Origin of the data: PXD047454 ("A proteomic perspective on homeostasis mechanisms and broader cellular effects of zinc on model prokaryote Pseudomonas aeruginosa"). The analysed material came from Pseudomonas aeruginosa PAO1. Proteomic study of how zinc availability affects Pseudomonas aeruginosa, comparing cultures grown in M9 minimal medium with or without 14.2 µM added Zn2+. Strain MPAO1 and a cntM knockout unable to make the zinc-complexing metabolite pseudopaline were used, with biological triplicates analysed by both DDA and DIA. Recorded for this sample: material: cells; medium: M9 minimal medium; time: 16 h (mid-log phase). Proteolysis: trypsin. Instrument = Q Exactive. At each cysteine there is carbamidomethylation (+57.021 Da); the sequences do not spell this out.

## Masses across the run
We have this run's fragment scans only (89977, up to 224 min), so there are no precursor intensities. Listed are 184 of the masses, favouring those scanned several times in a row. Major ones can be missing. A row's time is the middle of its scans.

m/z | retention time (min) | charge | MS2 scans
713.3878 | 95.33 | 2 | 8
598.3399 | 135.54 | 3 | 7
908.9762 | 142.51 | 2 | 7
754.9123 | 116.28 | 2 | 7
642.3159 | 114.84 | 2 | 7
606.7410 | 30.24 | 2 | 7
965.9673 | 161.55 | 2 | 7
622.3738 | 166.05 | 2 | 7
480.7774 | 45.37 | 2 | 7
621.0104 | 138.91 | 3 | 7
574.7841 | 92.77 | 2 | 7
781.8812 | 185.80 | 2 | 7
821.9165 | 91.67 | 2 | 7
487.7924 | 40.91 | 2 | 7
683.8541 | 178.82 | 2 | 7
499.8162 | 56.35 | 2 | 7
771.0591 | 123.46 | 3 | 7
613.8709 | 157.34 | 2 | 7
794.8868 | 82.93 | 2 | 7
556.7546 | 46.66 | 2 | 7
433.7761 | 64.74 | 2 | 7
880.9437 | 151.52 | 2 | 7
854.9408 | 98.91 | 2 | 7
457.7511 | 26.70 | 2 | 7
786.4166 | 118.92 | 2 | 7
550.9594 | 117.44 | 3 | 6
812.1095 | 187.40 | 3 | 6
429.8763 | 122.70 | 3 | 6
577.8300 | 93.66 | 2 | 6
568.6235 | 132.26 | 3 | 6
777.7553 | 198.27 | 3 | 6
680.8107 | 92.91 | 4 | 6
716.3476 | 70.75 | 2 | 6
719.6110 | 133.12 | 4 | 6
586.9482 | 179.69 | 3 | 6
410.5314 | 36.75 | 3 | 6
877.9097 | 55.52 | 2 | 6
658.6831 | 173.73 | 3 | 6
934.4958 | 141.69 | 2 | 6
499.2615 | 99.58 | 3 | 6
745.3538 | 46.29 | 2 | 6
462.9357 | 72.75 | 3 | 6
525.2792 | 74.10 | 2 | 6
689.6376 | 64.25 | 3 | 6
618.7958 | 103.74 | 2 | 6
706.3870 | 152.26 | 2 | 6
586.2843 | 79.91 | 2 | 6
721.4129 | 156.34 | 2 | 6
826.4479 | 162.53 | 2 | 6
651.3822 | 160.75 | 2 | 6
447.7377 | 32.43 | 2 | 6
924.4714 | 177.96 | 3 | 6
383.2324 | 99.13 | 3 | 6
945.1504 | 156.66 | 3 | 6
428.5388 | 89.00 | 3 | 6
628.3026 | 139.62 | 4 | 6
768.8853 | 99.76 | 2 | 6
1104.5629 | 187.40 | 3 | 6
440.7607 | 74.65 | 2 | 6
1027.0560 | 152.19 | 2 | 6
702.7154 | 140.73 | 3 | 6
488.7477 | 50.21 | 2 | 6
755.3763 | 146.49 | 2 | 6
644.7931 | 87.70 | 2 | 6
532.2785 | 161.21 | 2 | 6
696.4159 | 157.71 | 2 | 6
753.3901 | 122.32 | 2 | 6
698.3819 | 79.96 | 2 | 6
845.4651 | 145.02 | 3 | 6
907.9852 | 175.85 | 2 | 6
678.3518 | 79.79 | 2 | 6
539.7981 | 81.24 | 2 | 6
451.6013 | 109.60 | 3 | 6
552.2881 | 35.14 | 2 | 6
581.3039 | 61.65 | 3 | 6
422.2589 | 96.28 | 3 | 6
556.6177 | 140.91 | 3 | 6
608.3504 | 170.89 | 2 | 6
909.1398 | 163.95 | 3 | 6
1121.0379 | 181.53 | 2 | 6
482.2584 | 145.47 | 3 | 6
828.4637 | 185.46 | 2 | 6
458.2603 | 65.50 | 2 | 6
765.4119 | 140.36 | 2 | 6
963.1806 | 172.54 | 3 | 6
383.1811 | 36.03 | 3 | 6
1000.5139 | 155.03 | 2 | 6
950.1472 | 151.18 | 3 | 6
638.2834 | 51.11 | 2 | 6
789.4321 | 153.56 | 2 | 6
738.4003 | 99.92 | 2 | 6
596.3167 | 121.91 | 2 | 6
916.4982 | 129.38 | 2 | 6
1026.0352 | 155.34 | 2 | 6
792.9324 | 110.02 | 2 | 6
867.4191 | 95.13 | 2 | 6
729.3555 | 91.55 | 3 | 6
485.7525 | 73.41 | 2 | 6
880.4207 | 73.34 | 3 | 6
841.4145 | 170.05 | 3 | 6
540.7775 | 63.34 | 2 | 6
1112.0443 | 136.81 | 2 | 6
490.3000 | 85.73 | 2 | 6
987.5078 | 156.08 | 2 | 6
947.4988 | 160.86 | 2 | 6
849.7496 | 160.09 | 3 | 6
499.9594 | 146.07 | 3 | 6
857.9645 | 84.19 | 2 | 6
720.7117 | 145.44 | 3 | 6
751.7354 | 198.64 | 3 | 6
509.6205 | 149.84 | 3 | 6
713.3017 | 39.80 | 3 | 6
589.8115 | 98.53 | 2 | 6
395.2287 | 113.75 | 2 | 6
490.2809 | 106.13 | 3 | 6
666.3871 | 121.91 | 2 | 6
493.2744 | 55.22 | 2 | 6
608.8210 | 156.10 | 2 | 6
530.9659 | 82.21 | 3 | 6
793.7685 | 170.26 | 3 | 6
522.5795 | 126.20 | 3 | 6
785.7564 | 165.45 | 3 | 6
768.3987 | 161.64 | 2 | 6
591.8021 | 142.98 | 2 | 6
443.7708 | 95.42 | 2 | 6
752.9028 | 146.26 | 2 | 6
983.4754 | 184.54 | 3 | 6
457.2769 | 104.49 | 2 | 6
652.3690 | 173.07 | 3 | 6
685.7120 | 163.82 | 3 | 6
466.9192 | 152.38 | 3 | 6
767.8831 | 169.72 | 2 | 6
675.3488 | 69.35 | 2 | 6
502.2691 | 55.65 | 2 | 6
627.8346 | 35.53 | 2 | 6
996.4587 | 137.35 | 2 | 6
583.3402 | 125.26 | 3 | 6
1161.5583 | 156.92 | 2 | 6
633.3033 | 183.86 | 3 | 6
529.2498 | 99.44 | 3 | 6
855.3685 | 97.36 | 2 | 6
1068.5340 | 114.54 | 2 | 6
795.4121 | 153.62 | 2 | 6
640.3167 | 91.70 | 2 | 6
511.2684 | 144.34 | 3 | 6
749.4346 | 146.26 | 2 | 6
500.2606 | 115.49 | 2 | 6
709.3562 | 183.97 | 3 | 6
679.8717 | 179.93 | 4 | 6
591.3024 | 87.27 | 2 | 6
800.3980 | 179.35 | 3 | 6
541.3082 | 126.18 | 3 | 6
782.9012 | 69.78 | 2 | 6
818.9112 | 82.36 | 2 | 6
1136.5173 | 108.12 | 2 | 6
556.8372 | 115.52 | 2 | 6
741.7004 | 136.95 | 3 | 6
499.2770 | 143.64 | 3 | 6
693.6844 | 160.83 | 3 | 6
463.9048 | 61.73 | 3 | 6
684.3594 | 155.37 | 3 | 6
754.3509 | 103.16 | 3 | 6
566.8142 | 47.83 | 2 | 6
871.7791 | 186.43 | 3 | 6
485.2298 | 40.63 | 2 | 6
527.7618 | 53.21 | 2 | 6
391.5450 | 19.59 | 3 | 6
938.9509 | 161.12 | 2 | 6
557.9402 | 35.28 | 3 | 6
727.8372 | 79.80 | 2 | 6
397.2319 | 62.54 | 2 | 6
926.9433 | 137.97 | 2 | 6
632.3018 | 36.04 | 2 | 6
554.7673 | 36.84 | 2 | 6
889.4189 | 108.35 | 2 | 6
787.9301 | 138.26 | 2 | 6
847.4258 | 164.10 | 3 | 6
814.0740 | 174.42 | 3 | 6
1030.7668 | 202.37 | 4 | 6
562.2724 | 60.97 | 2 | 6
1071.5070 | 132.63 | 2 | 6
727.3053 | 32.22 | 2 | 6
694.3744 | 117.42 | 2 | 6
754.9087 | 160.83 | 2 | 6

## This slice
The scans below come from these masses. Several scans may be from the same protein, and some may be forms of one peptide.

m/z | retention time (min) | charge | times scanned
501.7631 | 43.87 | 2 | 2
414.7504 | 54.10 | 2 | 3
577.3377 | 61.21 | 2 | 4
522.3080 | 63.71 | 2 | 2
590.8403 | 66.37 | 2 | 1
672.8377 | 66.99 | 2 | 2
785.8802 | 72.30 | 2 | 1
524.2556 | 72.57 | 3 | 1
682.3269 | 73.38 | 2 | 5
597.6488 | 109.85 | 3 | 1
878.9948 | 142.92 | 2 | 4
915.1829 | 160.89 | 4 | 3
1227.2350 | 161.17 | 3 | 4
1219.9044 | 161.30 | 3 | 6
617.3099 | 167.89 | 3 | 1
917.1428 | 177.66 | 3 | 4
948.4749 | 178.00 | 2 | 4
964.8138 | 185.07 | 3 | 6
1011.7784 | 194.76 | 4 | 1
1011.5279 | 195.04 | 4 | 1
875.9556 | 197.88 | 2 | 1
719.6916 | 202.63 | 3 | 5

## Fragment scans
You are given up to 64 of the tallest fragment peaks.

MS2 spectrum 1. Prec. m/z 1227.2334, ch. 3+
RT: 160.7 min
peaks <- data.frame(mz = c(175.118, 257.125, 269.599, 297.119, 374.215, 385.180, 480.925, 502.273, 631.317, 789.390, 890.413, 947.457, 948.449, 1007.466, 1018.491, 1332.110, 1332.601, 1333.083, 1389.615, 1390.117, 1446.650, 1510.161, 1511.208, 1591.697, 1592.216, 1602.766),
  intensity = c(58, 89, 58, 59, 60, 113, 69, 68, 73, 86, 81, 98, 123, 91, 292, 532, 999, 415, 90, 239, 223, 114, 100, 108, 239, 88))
Explained peaks: 175.12 (y1 +R), 374.22 (y3 +AQ), 502.27 (y4 +Q), 631.32 (y5 +E), 947.46 (y8 +STQ), 1018.49 (y9 +A), 1602.77 (y15), 1332.11 (y24^2), 1389.62 (y25^2 +D), 1591.70 (y28^2 +YQI), 257.13 (b3 +AGQ), 385.18 (b4 +Q), 789.39 (b7 +LYQ), 1332.60 (y24^2 M+1), 1390.12 (y25^2 M+1)
Sequence: AGQQLYQIDPATYEADYQSAQANLASTQEQAQR with a sodium ion in place of a proton (+21.982 Da) (unlocalised)
Estimated probability: 40%
Runners-up: none close

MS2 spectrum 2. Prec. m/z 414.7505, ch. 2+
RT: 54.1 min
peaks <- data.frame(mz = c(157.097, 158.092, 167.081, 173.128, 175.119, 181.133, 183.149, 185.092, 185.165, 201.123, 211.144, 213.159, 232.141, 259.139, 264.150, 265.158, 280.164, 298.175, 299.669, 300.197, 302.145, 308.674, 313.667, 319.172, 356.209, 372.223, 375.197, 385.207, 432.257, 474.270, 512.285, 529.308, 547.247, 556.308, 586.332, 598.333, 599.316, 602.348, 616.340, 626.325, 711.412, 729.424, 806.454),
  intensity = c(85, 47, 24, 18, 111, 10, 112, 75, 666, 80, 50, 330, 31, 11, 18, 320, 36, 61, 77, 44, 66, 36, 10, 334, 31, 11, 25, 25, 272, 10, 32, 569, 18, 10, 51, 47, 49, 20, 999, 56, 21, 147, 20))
Explained peaks: 175.12 (y1 +R), 232.14 (y2 +G), 319.17 (y3 +S), 432.26 (y4 +I), 529.31 (y5 +P), 265.16 (y5^2), 616.34 (y6 +S), 308.67 (y6^2), 729.42 (y7 +L), 213.16 (b2 +VL), 158.09 (y1-NH3), 302.15 (y3-NH3), 512.29 (y5-NH3), 598.33 (y6-H2O), 599.32 (y6-NH3), 299.67 (y6-H2O^2), 711.41 (y7-H2O), 356.21 (y7-H2O^2), 185.17 (a2), 157.10 (internal SP-CO), 167.08 (internal SP-H2O), 173.13 (internal LS-CO), 183.15 (internal PI-CO), 185.09 (internal SP), 201.12 (internal LS), 211.14 (internal PI), 280.16 (internal LSP-H2O), 298.18 (internal LSP), 385.21 (internal SPIS)
Sequence: VLSPISGR
Estimated probability: 99%
Runners-up: none close

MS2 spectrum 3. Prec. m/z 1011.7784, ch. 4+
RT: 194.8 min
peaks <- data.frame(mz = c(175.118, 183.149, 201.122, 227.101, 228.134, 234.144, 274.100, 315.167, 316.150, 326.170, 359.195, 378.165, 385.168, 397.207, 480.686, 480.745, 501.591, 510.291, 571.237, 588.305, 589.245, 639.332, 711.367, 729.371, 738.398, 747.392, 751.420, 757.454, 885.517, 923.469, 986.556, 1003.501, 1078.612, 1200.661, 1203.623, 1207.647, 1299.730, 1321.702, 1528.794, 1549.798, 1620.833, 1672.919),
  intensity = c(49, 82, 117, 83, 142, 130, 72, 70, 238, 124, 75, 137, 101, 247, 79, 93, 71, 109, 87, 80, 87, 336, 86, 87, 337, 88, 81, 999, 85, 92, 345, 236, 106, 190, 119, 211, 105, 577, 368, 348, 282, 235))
Explained peaks: 175.12 (y1 +R), 757.45 (y7), 885.52 (y8 +Q), 986.56 (y9 +T), 1200.66 (y11 +DV), 1299.73 (y12 +V), 1672.92 (y15 +PIY), 359.20 (b4), 729.37 (b8), 711.37 (b8-H2O), 315.17 (internal VTN), 316.15 (internal DVT), 326.17 (internal LDP), 378.17 (internal YVD)
Sequence: SAVTEGALVTNGQANAMATVQQLDPIYVDVTQPSTALLR isolated at M+1
Estimated probability: 50%
Runners-up: SAVTEGALVTN[Deamidated]GQANAMATVQQLDPIYVDVTQPSTALLR 5%
Deamidation and a 13C precursor both add about 1 Da.

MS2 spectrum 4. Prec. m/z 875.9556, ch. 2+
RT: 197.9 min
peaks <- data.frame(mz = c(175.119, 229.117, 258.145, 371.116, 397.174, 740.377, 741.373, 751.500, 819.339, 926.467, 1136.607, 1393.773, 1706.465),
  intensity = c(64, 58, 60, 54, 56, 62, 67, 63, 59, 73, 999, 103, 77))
Explained peaks: 175.12 (y1 +R), 740.38 (y6), 926.47 (y8 +SV), 1136.61 (y10 +PL), 1393.77 (y13 +GSL), 229.12 (b2 +LD), 397.17 (b4-H2O), 258.15 (internal GSL)
Sequence: LDEGSLPLSVFISSMR
Estimated probability: 90%
Runners-up: none close

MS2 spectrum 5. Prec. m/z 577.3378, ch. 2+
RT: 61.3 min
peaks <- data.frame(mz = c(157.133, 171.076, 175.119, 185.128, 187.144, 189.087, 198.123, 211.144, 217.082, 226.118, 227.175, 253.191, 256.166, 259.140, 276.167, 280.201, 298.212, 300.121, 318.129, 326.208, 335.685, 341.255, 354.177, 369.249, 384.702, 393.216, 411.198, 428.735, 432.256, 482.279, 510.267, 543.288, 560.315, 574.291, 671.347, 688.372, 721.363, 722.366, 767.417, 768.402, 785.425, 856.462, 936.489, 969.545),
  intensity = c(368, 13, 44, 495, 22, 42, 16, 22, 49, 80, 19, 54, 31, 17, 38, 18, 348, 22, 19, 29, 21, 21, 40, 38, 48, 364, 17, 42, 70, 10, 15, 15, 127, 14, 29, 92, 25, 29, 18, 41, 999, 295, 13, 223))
Explained peaks: 175.12 (y1 +R), 276.17 (y2 +T), 432.26 (y4 +GV), 560.32 (y5 +Q), 688.37 (y6 +Q), 785.43 (y7 +P), 393.22 (y7^2), 856.46 (y8 +A), 428.74 (y8^2), 969.55 (y9 +L), 185.13 (b2 +AI), 298.21 (b3 +L), 369.25 (b4 +A), 259.14 (y2-NH3), 543.29 (y5-NH3), 671.35 (y6-NH3), 335.69 (y6-H2O^2), 767.42 (y7-H2O), 768.40 (y7-NH3), 384.70 (y7-NH3^2), 280.20 (b3-H2O), 157.13 (a2), 341.26 (a4), 198.12 (internal PQ-CO), 226.12 (internal PQ), 227.18 (internal IL), 354.18 (internal PQQ), 411.20 (internal PQQG), 510.27 (internal PQQGV)
Sequence: AILAPQQGVTR
Estimated probability: 99%
Runners-up: none close

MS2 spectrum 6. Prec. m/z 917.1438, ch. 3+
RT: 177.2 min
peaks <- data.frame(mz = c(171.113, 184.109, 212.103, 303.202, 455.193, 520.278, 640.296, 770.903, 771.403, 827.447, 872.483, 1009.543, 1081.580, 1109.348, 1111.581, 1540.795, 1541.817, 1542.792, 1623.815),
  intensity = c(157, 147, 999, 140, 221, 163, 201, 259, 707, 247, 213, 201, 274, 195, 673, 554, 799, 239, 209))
Explained peaks: 303.20 (y3 +GVK), 872.48 (y8), 1009.54 (y9 +H), 1540.80 (y14), 770.90 (y14^2), 827.45 (y15^2 +L), 171.11 (b2 +AV)
Sequence: AVFPNPNNELLPGMFVHAQLQEGVK
Estimated probability: 90%
Runners-up: none close

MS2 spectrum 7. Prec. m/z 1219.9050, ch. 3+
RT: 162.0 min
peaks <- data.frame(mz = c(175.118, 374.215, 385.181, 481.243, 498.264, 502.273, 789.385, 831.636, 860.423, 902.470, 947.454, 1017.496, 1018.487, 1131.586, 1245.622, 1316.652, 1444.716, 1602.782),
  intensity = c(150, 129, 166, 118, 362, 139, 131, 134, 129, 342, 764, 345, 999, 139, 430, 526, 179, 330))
Explained peaks: 175.12 (y1 +R), 374.22 (y3 +AQ), 502.27 (y4 +Q), 860.42 (y7 +TQE), 947.45 (y8 +S), 1018.49 (y9 +A), 1131.59 (y10 +L), 1245.62 (y11 +N), 1316.65 (y12 +A), 1444.72 (y13 +Q), 1602.78 (y15 +SA), 385.18 (b4), 498.26 (b5 +L), 789.39 (b7 +YQ), 902.47 (b8 +I), 1017.50 (b9 +D), 481.24 (b5-NH3)
Sequence: AGQQLYQIDPATYEADYQSAQANLASTQEQAQR
Estimated probability: 99%
Runners-up: none close

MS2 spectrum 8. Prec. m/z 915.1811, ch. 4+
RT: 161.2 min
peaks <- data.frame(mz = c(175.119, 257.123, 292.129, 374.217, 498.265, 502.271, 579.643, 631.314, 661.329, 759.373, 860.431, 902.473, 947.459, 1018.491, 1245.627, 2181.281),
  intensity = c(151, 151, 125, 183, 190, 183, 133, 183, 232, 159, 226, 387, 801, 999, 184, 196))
The same neutral mass as scan 7, at another charge. Shared peaks include that scan's b8, y1, y3, y4, y7, y8, y9 and y11.
Explained peaks: 175.12 (y1 +R), 374.22 (y3 +AQ), 502.27 (y4 +Q), 631.31 (y5 +E), 759.37 (y6 +Q), 860.43 (y7 +T), 947.46 (y8 +S), 1018.49 (y9 +A), 1245.63 (y11 +NL), 257.12 (b3 +AGQ), 498.27 (b5 +QL), 661.33 (b6 +Y), 902.47 (b8 +QI), 292.13 (internal YQ)
Sequence: AGQQLYQIDPATYEADYQSAQANLASTQEQAQR
Estimated probability: 90%
Runners-up: none close

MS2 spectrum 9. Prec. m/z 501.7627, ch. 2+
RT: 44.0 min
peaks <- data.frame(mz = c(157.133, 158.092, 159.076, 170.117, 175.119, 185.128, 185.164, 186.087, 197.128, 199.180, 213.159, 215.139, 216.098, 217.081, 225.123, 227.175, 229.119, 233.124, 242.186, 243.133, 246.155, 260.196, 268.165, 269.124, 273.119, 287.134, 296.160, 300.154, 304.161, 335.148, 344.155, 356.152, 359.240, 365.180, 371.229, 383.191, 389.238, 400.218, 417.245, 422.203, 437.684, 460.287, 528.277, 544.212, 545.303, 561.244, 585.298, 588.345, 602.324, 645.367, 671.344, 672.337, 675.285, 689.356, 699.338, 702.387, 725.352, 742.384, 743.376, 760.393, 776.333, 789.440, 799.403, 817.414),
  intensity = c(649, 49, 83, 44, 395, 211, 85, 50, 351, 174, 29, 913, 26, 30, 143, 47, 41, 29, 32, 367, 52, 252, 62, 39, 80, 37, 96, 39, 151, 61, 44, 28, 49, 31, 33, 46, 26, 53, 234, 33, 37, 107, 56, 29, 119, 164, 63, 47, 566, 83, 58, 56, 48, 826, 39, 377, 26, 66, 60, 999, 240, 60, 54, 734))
Explained peaks: 175.12 (y1 +R), 304.16 (y2 +E), 417.25 (y3 +L), 545.30 (y4 +Q), 602.32 (y5 +G), 689.36 (y6 +S), 760.39 (y7 +A), 243.13 (b2 +EL), 158.09 (y1-NH3), 287.13 (y2-NH3), 400.22 (y3-NH3), 528.28 (y4-NH3), 585.30 (y5-NH3), 671.34 (y6-H2O), 672.34 (y6-NH3), 742.38 (y7-H2O), 225.12 (b2-H2O), 296.16 (b3-H2O), 383.19 (b4-H2O), 215.14 (a2), 159.08 (internal AS), 186.09 (internal GQ), 216.10 (internal ASG), 273.12 (internal SGQ), 344.16 (internal ASGQ)
Sequence: ELASGQLER
Estimated probability: 99%
Runners-up: none close
Another precursor seems to contribute: ALDGGQTLAR [z=2] - 185.13 (b2), 246.16 (y2), 300.15 (b3), 359.24 (y3), 460.29 (y4), 588.35 (y5), 645.37 (y6), 702.39 (y7), 817.41 (y8)

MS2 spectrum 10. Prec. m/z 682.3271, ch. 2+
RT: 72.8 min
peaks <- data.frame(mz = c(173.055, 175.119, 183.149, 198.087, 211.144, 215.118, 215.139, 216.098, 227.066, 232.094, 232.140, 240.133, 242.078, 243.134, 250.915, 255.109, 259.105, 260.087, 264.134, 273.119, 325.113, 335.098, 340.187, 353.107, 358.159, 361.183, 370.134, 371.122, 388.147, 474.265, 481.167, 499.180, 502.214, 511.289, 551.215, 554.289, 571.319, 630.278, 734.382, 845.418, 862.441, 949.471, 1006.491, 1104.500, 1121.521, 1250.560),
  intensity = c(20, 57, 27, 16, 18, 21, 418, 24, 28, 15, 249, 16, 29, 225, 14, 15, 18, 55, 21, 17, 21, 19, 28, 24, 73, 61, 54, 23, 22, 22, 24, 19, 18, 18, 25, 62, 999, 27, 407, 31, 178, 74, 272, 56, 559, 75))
Explained peaks: 175.12 (y1 +R), 232.14 (y2 +G), 361.18 (y3 +E), 474.27 (y4 +L), 571.32 (y5 +P), 734.38 (y6 +Y), 862.44 (y7 +Q), 949.47 (y8 +S), 1006.49 (y9 +G), 1121.52 (y10 +D), 1250.56 (y11 +E), 243.13 (b2 +LE), 358.16 (b3 +D), 502.21 (b5 +GS), 630.28 (b6 +Q), 554.29 (y5-NH3), 845.42 (y7-NH3), 1104.50 (y10-NH3), 215.14 (a2), 173.06 (internal DG), 183.15 (internal PL-CO), 198.09 (internal SQ-H2O), 211.14 (internal PL), 216.10 (internal SQ), 242.08 (internal DGS-H2O), 255.11 (internal GSQ-H2O), 260.09 (internal DGS), 273.12 (internal GSQ), 340.19 (internal PLE), 388.15 (internal DGSQ)
Sequence: LEDGSQYPLEGR
Estimated probability: 99%
Runners-up: none close

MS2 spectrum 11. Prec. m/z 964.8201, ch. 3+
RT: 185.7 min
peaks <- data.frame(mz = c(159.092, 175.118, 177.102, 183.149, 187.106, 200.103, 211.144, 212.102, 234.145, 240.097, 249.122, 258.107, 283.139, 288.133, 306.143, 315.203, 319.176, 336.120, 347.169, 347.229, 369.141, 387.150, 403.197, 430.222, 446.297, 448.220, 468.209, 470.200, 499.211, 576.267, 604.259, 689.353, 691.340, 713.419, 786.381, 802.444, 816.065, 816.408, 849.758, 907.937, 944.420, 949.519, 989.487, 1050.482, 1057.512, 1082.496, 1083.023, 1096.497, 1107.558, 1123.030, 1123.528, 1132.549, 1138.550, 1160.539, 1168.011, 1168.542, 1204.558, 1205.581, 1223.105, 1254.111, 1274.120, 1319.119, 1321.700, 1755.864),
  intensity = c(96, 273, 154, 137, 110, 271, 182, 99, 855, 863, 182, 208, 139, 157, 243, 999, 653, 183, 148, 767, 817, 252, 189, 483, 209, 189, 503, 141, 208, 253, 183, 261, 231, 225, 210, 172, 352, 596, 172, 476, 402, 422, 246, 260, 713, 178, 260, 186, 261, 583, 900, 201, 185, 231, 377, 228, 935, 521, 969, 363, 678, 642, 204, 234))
Explained peaks: none made
Sequence: unidentified

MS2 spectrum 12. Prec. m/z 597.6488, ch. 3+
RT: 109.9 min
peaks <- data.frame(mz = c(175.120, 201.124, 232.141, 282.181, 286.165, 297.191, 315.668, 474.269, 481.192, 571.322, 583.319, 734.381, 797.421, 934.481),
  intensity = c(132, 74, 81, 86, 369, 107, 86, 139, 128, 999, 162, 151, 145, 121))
Against scan 10, this peptide measures about 427.28 Da heavier. Shared peaks include that scan's y1, y2, y4, y5 and y6.
Explained peaks: 175.12 (y1 +R), 232.14 (y2 +G), 474.27 (y4 +LE), 571.32 (y5 +P), 286.17 (y5^2), 734.38 (y6 +Y), 282.18 (b3-H2O), 201.12 (internal SL)
Sequence: VSLKLEDGSQYPLEGR
Estimated probability: 90%
Runners-up: none close

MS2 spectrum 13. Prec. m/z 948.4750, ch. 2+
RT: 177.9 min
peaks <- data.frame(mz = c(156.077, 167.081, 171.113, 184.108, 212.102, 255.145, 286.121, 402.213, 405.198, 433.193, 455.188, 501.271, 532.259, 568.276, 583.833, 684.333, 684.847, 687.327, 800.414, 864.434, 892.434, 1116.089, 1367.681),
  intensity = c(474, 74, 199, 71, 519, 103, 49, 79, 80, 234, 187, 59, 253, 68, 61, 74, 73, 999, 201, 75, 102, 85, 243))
Explained peaks: 156.08 (y1 +H), 255.15 (y2 +V), 402.21 (y3 +F), 687.33 (y6 +PGM), 800.41 (y7 +L), 1367.68 (y12), 171.11 (b2 +AV), 184.11 (internal PN-CO), 212.10 (internal PN), 286.12 (internal PGM), 433.19 (internal PGMF), 455.19 (internal PNNE), 532.26 (internal PGMFV)
Sequence: AVFPNPNNELLPGMFVH
Estimated probability: 90%
Runners-up: none close

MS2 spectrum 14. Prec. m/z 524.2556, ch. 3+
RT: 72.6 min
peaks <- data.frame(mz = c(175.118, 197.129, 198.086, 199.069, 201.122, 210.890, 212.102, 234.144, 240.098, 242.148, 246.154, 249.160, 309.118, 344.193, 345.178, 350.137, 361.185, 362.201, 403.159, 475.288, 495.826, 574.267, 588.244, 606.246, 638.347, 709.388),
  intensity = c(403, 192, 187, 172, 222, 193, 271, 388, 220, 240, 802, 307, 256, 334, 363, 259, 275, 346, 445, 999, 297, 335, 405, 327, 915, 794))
Explained peaks: 234.14 (y2 +SK), 362.20 (y3 +Q), 475.29 (y4 +L), 638.35 (y5 +Y), 709.39 (y6 +A), 606.25 (b5), 344.19 (y3-H2O), 345.18 (y3-NH3), 240.10 (b2-NH3), 403.16 (b3-NH3), 588.24 (b5-H2O), 242.15 (internal LQ)
Sequence: QQYADANAAYLQSK
Estimated probability: 90%
Runners-up: none close

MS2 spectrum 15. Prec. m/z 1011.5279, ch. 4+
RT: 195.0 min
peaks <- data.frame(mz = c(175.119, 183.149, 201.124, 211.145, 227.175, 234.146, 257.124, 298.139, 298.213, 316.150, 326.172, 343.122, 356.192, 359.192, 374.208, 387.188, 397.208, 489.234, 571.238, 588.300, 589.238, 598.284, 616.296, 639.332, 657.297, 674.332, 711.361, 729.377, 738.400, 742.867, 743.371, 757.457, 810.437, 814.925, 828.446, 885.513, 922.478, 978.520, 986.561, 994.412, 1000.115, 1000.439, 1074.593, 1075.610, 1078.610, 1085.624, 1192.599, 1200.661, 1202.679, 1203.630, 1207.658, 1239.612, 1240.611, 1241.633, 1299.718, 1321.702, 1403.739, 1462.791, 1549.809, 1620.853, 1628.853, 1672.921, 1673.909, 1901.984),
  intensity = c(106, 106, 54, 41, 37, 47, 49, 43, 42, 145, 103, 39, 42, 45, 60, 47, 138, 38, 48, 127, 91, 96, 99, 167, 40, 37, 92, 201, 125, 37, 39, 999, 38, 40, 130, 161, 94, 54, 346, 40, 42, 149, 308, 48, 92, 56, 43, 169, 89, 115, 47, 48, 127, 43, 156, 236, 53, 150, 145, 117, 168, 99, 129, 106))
Explained peaks: 175.12 (y1 +R), 757.46 (y7), 885.51 (y8 +Q), 986.56 (y9 +T), 1085.62 (y10 +V), 1200.66 (y11 +D), 1299.72 (y12 +V), 1462.79 (y13 +Y), 1672.92 (y15 +PI), 359.19 (b4), 616.30 (b7 +EGA), 729.38 (b8 +L), 828.45 (b9 +V), 598.28 (b7-H2O), 711.36 (b8-H2O), 810.44 (b9-H2O), 588.30 (a7), 183.15 (internal PI-CO), 201.12 (internal VT), 211.15 (internal PI), 227.18 (internal LL), 257.12 (internal QQ), 298.14 (internal DVT-H2O), 298.21 (internal ALL), 316.15 (internal DVT), 326.17 (internal LDP), 356.19 (internal VQQ), 374.21 (internal PIY), 387.19 (internal VTEG), 489.23 (internal DPIY)
Sequence: SAVTEGALVTNGQANAMATVQQLDPIYVDVTQPSTALLR
Estimated probability: 90%
Runners-up: none close

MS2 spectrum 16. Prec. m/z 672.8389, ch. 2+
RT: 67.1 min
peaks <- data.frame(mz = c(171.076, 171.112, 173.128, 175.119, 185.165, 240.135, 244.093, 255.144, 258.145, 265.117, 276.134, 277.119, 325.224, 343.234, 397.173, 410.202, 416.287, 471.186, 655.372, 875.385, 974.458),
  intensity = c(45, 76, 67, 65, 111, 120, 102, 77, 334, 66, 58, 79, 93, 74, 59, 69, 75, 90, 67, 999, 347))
Explained peaks: 175.12 (y1 +R), 875.39 (y8), 974.46 (y9 +V), 171.11 (b2 +LG), 258.15 (b3 +S), 655.37 (b7), 240.14 (b3-H2O)
Sequence: LGSLVGQEEEGAR
Estimated probability: 99%
Runners-up: none close

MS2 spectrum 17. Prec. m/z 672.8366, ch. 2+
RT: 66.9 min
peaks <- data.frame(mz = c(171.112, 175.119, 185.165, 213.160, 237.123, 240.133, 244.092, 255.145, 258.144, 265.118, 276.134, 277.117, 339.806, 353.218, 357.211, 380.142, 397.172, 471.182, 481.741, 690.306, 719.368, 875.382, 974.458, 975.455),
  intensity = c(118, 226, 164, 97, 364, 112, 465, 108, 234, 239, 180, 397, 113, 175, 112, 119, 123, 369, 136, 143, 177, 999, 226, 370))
Same precursor as scan 16 and at about the same time. The peaks in common include that scan's b2, b3, y1, y8 and y9.
Explained peaks: 175.12 (y1 +R), 690.31 (y6), 875.38 (y8 +GQ), 974.46 (y9 +V), 171.11 (b2 +LG), 258.14 (b3 +S), 240.13 (b3-H2O), 353.22 (b4-H2O), 357.21 (internal GSLV)
Sequence: LGSLVGQEEEGAR
Estimated probability: 90%
Runners-up: none close

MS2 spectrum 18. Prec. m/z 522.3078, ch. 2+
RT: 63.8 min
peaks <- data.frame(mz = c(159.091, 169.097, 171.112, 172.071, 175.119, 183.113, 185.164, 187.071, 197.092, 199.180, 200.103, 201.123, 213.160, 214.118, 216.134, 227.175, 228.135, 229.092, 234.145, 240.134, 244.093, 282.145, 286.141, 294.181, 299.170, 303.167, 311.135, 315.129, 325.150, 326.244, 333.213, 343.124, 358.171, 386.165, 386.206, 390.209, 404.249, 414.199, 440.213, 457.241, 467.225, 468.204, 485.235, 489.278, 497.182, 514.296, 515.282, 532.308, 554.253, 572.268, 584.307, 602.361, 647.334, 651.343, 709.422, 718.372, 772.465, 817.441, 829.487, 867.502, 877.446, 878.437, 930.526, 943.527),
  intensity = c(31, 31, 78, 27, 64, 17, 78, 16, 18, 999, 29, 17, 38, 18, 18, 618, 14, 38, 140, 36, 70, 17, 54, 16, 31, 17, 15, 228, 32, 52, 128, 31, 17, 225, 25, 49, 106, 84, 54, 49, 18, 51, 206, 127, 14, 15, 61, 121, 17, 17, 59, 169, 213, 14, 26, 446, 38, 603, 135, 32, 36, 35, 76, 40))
Explained peaks: 234.15 (y2 +SK), 333.21 (y3 +V), 404.25 (y4 +A), 532.31 (y5 +Q), 647.33 (y6 +D), 718.37 (y7 +A), 817.44 (y8 +V), 930.53 (y9 +L), 227.18 (b2 +LL), 326.24 (b3 +V), 216.13 (y2-H2O), 514.30 (y5-H2O), 515.28 (y5-NH3), 199.18 (a2), 171.11 (internal VA), 185.16 (internal LV-CO), 187.07 (internal AD), 200.10 (internal QA), 213.16 (internal LV), 244.09 (internal DQ), 286.14 (internal VAD), 299.17 (internal QAV), 315.13 (internal ADQ), 386.17 (internal ADQA), 386.21 (internal QAVS), 414.20 (internal VADQ)
Sequence: LLVADQAVSK
Estimated probability: 99%
Runners-up: none close
Another precursor seems to contribute: VNGGLLVQSR [z=2] - 175.12 (y1), 214.12 (b2), 390.21 (y3), 489.28 (y4), 602.36 (y5), 772.47 (y7), 829.49 (y8), 943.53 (y9)

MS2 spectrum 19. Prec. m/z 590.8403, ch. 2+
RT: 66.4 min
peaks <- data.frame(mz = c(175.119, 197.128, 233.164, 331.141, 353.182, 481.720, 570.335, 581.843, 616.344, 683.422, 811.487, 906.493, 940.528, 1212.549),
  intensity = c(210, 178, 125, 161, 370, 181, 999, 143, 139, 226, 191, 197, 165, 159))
Explained peaks: 175.12 (y1 +R), 570.34 (y5), 683.42 (y6 +L), 811.49 (y7 +Q), 353.18 (b3-NH3), 581.84 (precursor-H2O^2), 197.13 (internal PV)
Sequence: QLQQLPVAQR
Estimated probability: 90%
Runners-up: none close

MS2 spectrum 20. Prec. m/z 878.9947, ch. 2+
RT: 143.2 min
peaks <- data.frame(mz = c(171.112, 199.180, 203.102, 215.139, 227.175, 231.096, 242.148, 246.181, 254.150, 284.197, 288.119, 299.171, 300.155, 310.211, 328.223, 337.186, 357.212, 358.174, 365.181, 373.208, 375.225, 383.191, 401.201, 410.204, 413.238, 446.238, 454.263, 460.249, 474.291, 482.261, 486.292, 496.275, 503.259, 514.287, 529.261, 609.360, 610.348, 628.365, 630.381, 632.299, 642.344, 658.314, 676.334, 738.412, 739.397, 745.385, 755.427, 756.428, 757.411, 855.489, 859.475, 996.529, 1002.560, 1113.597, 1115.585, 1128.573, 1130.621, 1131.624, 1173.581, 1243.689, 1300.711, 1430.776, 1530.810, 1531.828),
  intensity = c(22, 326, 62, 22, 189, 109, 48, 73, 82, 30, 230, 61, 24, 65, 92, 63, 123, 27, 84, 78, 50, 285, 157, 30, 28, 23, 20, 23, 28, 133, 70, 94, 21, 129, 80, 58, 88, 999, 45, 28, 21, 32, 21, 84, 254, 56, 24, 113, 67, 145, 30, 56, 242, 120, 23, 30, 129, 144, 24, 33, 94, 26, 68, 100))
Explained peaks: 246.18 (y2 +VK), 375.23 (y3 +E), 474.29 (y4 +V), 628.37 (y6 +PG), 756.43 (y7 +Q), 855.49 (y8 +V), 1002.56 (y9 +F), 1130.62 (y10 +Q), 1300.71 (y12 +GL), 1530.81 (y14 +TE), 227.18 (b2 +II), 328.22 (b3 +T), 514.29 (b5 +EG), 755.43 (b7 +LQ), 357.21 (y3-H2O), 610.35 (y6-H2O), 739.40 (y7-NH3), 1113.60 (y10-NH3), 310.21 (b3-H2O), 496.28 (b5-H2O), 609.36 (b6-H2O), 199.18 (a2), 486.29 (a5), 171.11 (internal GL), 203.10 (internal TE-CO), 215.14 (internal IT), 231.10 (internal TE), 242.15 (internal LQ), 254.15 (internal PGV), 288.12 (internal TEG), 299.17 (internal GLQ), 300.16 (internal EGL), 383.19 (internal PGVE), 401.20 (internal ITEG), 446.24 (internal GLQF), 482.26 (internal PGVEV), 503.26 (internal QFVQ), 1131.62 (y10 M+1)
Sequence: IITEGLQFVQPGVEVK
Estimated probability: 99%
Runners-up: none close

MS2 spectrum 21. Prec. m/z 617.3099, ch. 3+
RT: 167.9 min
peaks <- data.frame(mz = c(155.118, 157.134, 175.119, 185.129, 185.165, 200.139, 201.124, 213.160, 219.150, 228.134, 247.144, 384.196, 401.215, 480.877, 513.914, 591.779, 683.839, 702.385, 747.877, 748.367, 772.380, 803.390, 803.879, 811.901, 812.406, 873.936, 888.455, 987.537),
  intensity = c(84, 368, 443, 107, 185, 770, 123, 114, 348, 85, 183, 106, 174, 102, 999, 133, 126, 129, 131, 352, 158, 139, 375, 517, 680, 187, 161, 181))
Explained peaks: none made
Sequence: unidentified

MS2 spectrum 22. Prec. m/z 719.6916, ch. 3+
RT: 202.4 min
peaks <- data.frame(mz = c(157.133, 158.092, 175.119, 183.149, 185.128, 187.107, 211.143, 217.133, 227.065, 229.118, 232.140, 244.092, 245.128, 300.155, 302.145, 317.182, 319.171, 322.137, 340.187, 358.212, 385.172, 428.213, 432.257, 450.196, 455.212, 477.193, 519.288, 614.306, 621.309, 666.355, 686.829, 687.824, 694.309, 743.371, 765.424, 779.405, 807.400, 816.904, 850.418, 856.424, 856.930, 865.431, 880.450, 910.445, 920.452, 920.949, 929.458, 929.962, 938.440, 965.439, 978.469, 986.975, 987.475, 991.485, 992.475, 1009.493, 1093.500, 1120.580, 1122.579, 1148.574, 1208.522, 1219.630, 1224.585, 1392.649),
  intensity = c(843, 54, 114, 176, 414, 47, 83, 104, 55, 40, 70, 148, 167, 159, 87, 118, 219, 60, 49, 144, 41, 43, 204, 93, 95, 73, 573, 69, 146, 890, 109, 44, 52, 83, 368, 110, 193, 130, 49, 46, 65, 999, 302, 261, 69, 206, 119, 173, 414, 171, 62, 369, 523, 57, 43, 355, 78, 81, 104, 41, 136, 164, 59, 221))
Explained peaks: none made
Sequence: none found

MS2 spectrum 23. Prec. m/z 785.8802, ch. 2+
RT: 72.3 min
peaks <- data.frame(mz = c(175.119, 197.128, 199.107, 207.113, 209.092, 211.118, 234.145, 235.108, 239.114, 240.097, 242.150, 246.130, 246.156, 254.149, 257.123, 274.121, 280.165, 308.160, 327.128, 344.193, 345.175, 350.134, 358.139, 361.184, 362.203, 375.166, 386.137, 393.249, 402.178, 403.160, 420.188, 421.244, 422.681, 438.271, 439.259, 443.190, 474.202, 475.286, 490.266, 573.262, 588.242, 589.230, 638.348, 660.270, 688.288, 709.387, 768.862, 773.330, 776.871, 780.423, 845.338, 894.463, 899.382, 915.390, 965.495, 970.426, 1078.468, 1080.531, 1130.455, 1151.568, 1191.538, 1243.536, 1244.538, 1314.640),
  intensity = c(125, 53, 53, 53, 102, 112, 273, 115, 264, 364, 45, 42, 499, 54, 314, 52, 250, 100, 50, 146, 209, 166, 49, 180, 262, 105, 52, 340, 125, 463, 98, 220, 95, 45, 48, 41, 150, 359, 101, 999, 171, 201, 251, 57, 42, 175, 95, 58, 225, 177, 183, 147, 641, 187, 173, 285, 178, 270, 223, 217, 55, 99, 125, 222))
Same neutral mass as scan 14, in a different charge state and at about the same time. Recurring here: scan 14's y2, y3, y4, y5 and y6.
Explained peaks: 234.15 (y2 +SK), 362.20 (y3 +Q), 475.29 (y4 +L), 638.35 (y5 +Y), 709.39 (y6 +A), 780.42 (y7 +A), 894.46 (y8 +N), 965.50 (y9 +A), 1080.53 (y10 +D), 1151.57 (y11 +A), 1314.64 (y12 +Y), 257.12 (b2 +QQ), 420.19 (b3 +Y), 344.19 (y3-H2O), 345.18 (y3-NH3), 239.11 (b2-H2O), 240.10 (b2-NH3), 402.18 (b3-H2O), 403.16 (b3-NH3), 474.20 (b4-NH3), 588.24 (b5-H2O), 589.23 (b5-NH3), 845.34 (b8-NH3), 915.39 (b9-H2O), 1078.47 (b10-H2O), 1191.54 (b11-H2O), 776.87 (precursor-H2O^2), 207.11 (internal YA-CO), 235.11 (internal YA), 242.15 (internal LQ), 350.13 (internal YAD)
Sequence: QQYADANAAYLQSK
Estimated probability: 99%
Runners-up: none close
Another precursor seems to contribute: EPVLCAPNDPDDAR [z=2] - 175.12 (y1), 246.16 (y2), 361.18 (y3), 573.26 (y5), 688.29 (y6), 899.38 (y8), 970.43 (y9), 1130.46 (y10), 1243.54 (y11)

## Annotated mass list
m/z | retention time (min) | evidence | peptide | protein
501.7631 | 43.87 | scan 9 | ELASGQLER | mexA
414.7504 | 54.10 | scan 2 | VLSPISGR | mexA
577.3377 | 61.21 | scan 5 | AILAPQQGVTR | mexA
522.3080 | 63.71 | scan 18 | LLVADQAVSK | mexA
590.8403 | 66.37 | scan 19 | QLQQLPVAQR | tssM1
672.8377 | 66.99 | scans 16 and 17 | LGSLVGQEEEGAR | tssM1
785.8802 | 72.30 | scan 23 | QQYADANAAYLQSK | mexA
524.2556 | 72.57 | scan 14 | QQYADANAAYLQSK | mexA
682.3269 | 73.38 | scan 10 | LEDGSQYPLEGR | mexA
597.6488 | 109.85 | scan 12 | VSLKLEDGSQYPLEGR | mexA
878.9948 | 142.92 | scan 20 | IITEGLQFVQPGVEVK | mexA
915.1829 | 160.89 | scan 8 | AGQQLYQIDPATYEADYQSAQANLASTQEQAQR | mexA
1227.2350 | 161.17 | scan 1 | AGQQLYQIDPATYEADYQSAQANLASTQEQAQR and a sodium ion in place of a proton (+21.982 Da), position not fixed by the fragments (only a guess) | mexA, if the peptide is right
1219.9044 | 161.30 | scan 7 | AGQQLYQIDPATYEADYQSAQANLASTQEQAQR | mexA
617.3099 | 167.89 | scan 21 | not assigned | -
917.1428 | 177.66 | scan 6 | AVFPNPNNELLPGMFVHAQLQEGVK | mexA
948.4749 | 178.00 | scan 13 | AVFPNPNNELLPGMFVH | mexA
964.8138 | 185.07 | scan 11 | not assigned | -
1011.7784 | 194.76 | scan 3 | SAVTEGALVTNGQANAMATVQQLDPIYVDVTQPSTALLR isolated at M+1 (only a guess) | mexA, if the peptide is right
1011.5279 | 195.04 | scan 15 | SAVTEGALVTNGQANAMATVQQLDPIYVDVTQPSTALLR | mexA
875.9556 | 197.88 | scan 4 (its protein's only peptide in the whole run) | LDEGSLPLSVFISSMR | kup (rests on one peptide)
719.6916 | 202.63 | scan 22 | not assigned | -

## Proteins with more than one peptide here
- Scans 2, 5, 6, 7, 8, 9, 10, 12, 13, 14, 15, 18, 20 and 23: 12 peptides of Multidrug resistance protein MexA (mexA, P52477). These scans cover residues 87-119, 122-145, 160-167, 171-209, 213-221, 229-244, 263-287, 290-300 and 344-359 of its 383 residues. Scans 1 and 3 may belong here too.
- Scans 16, 17 and 19: 2 peptides of Type VI secretion system component TssM1 (tssM1, Q9I755). These scans cover residues 567-576 and 750-762 of its 1101 residues.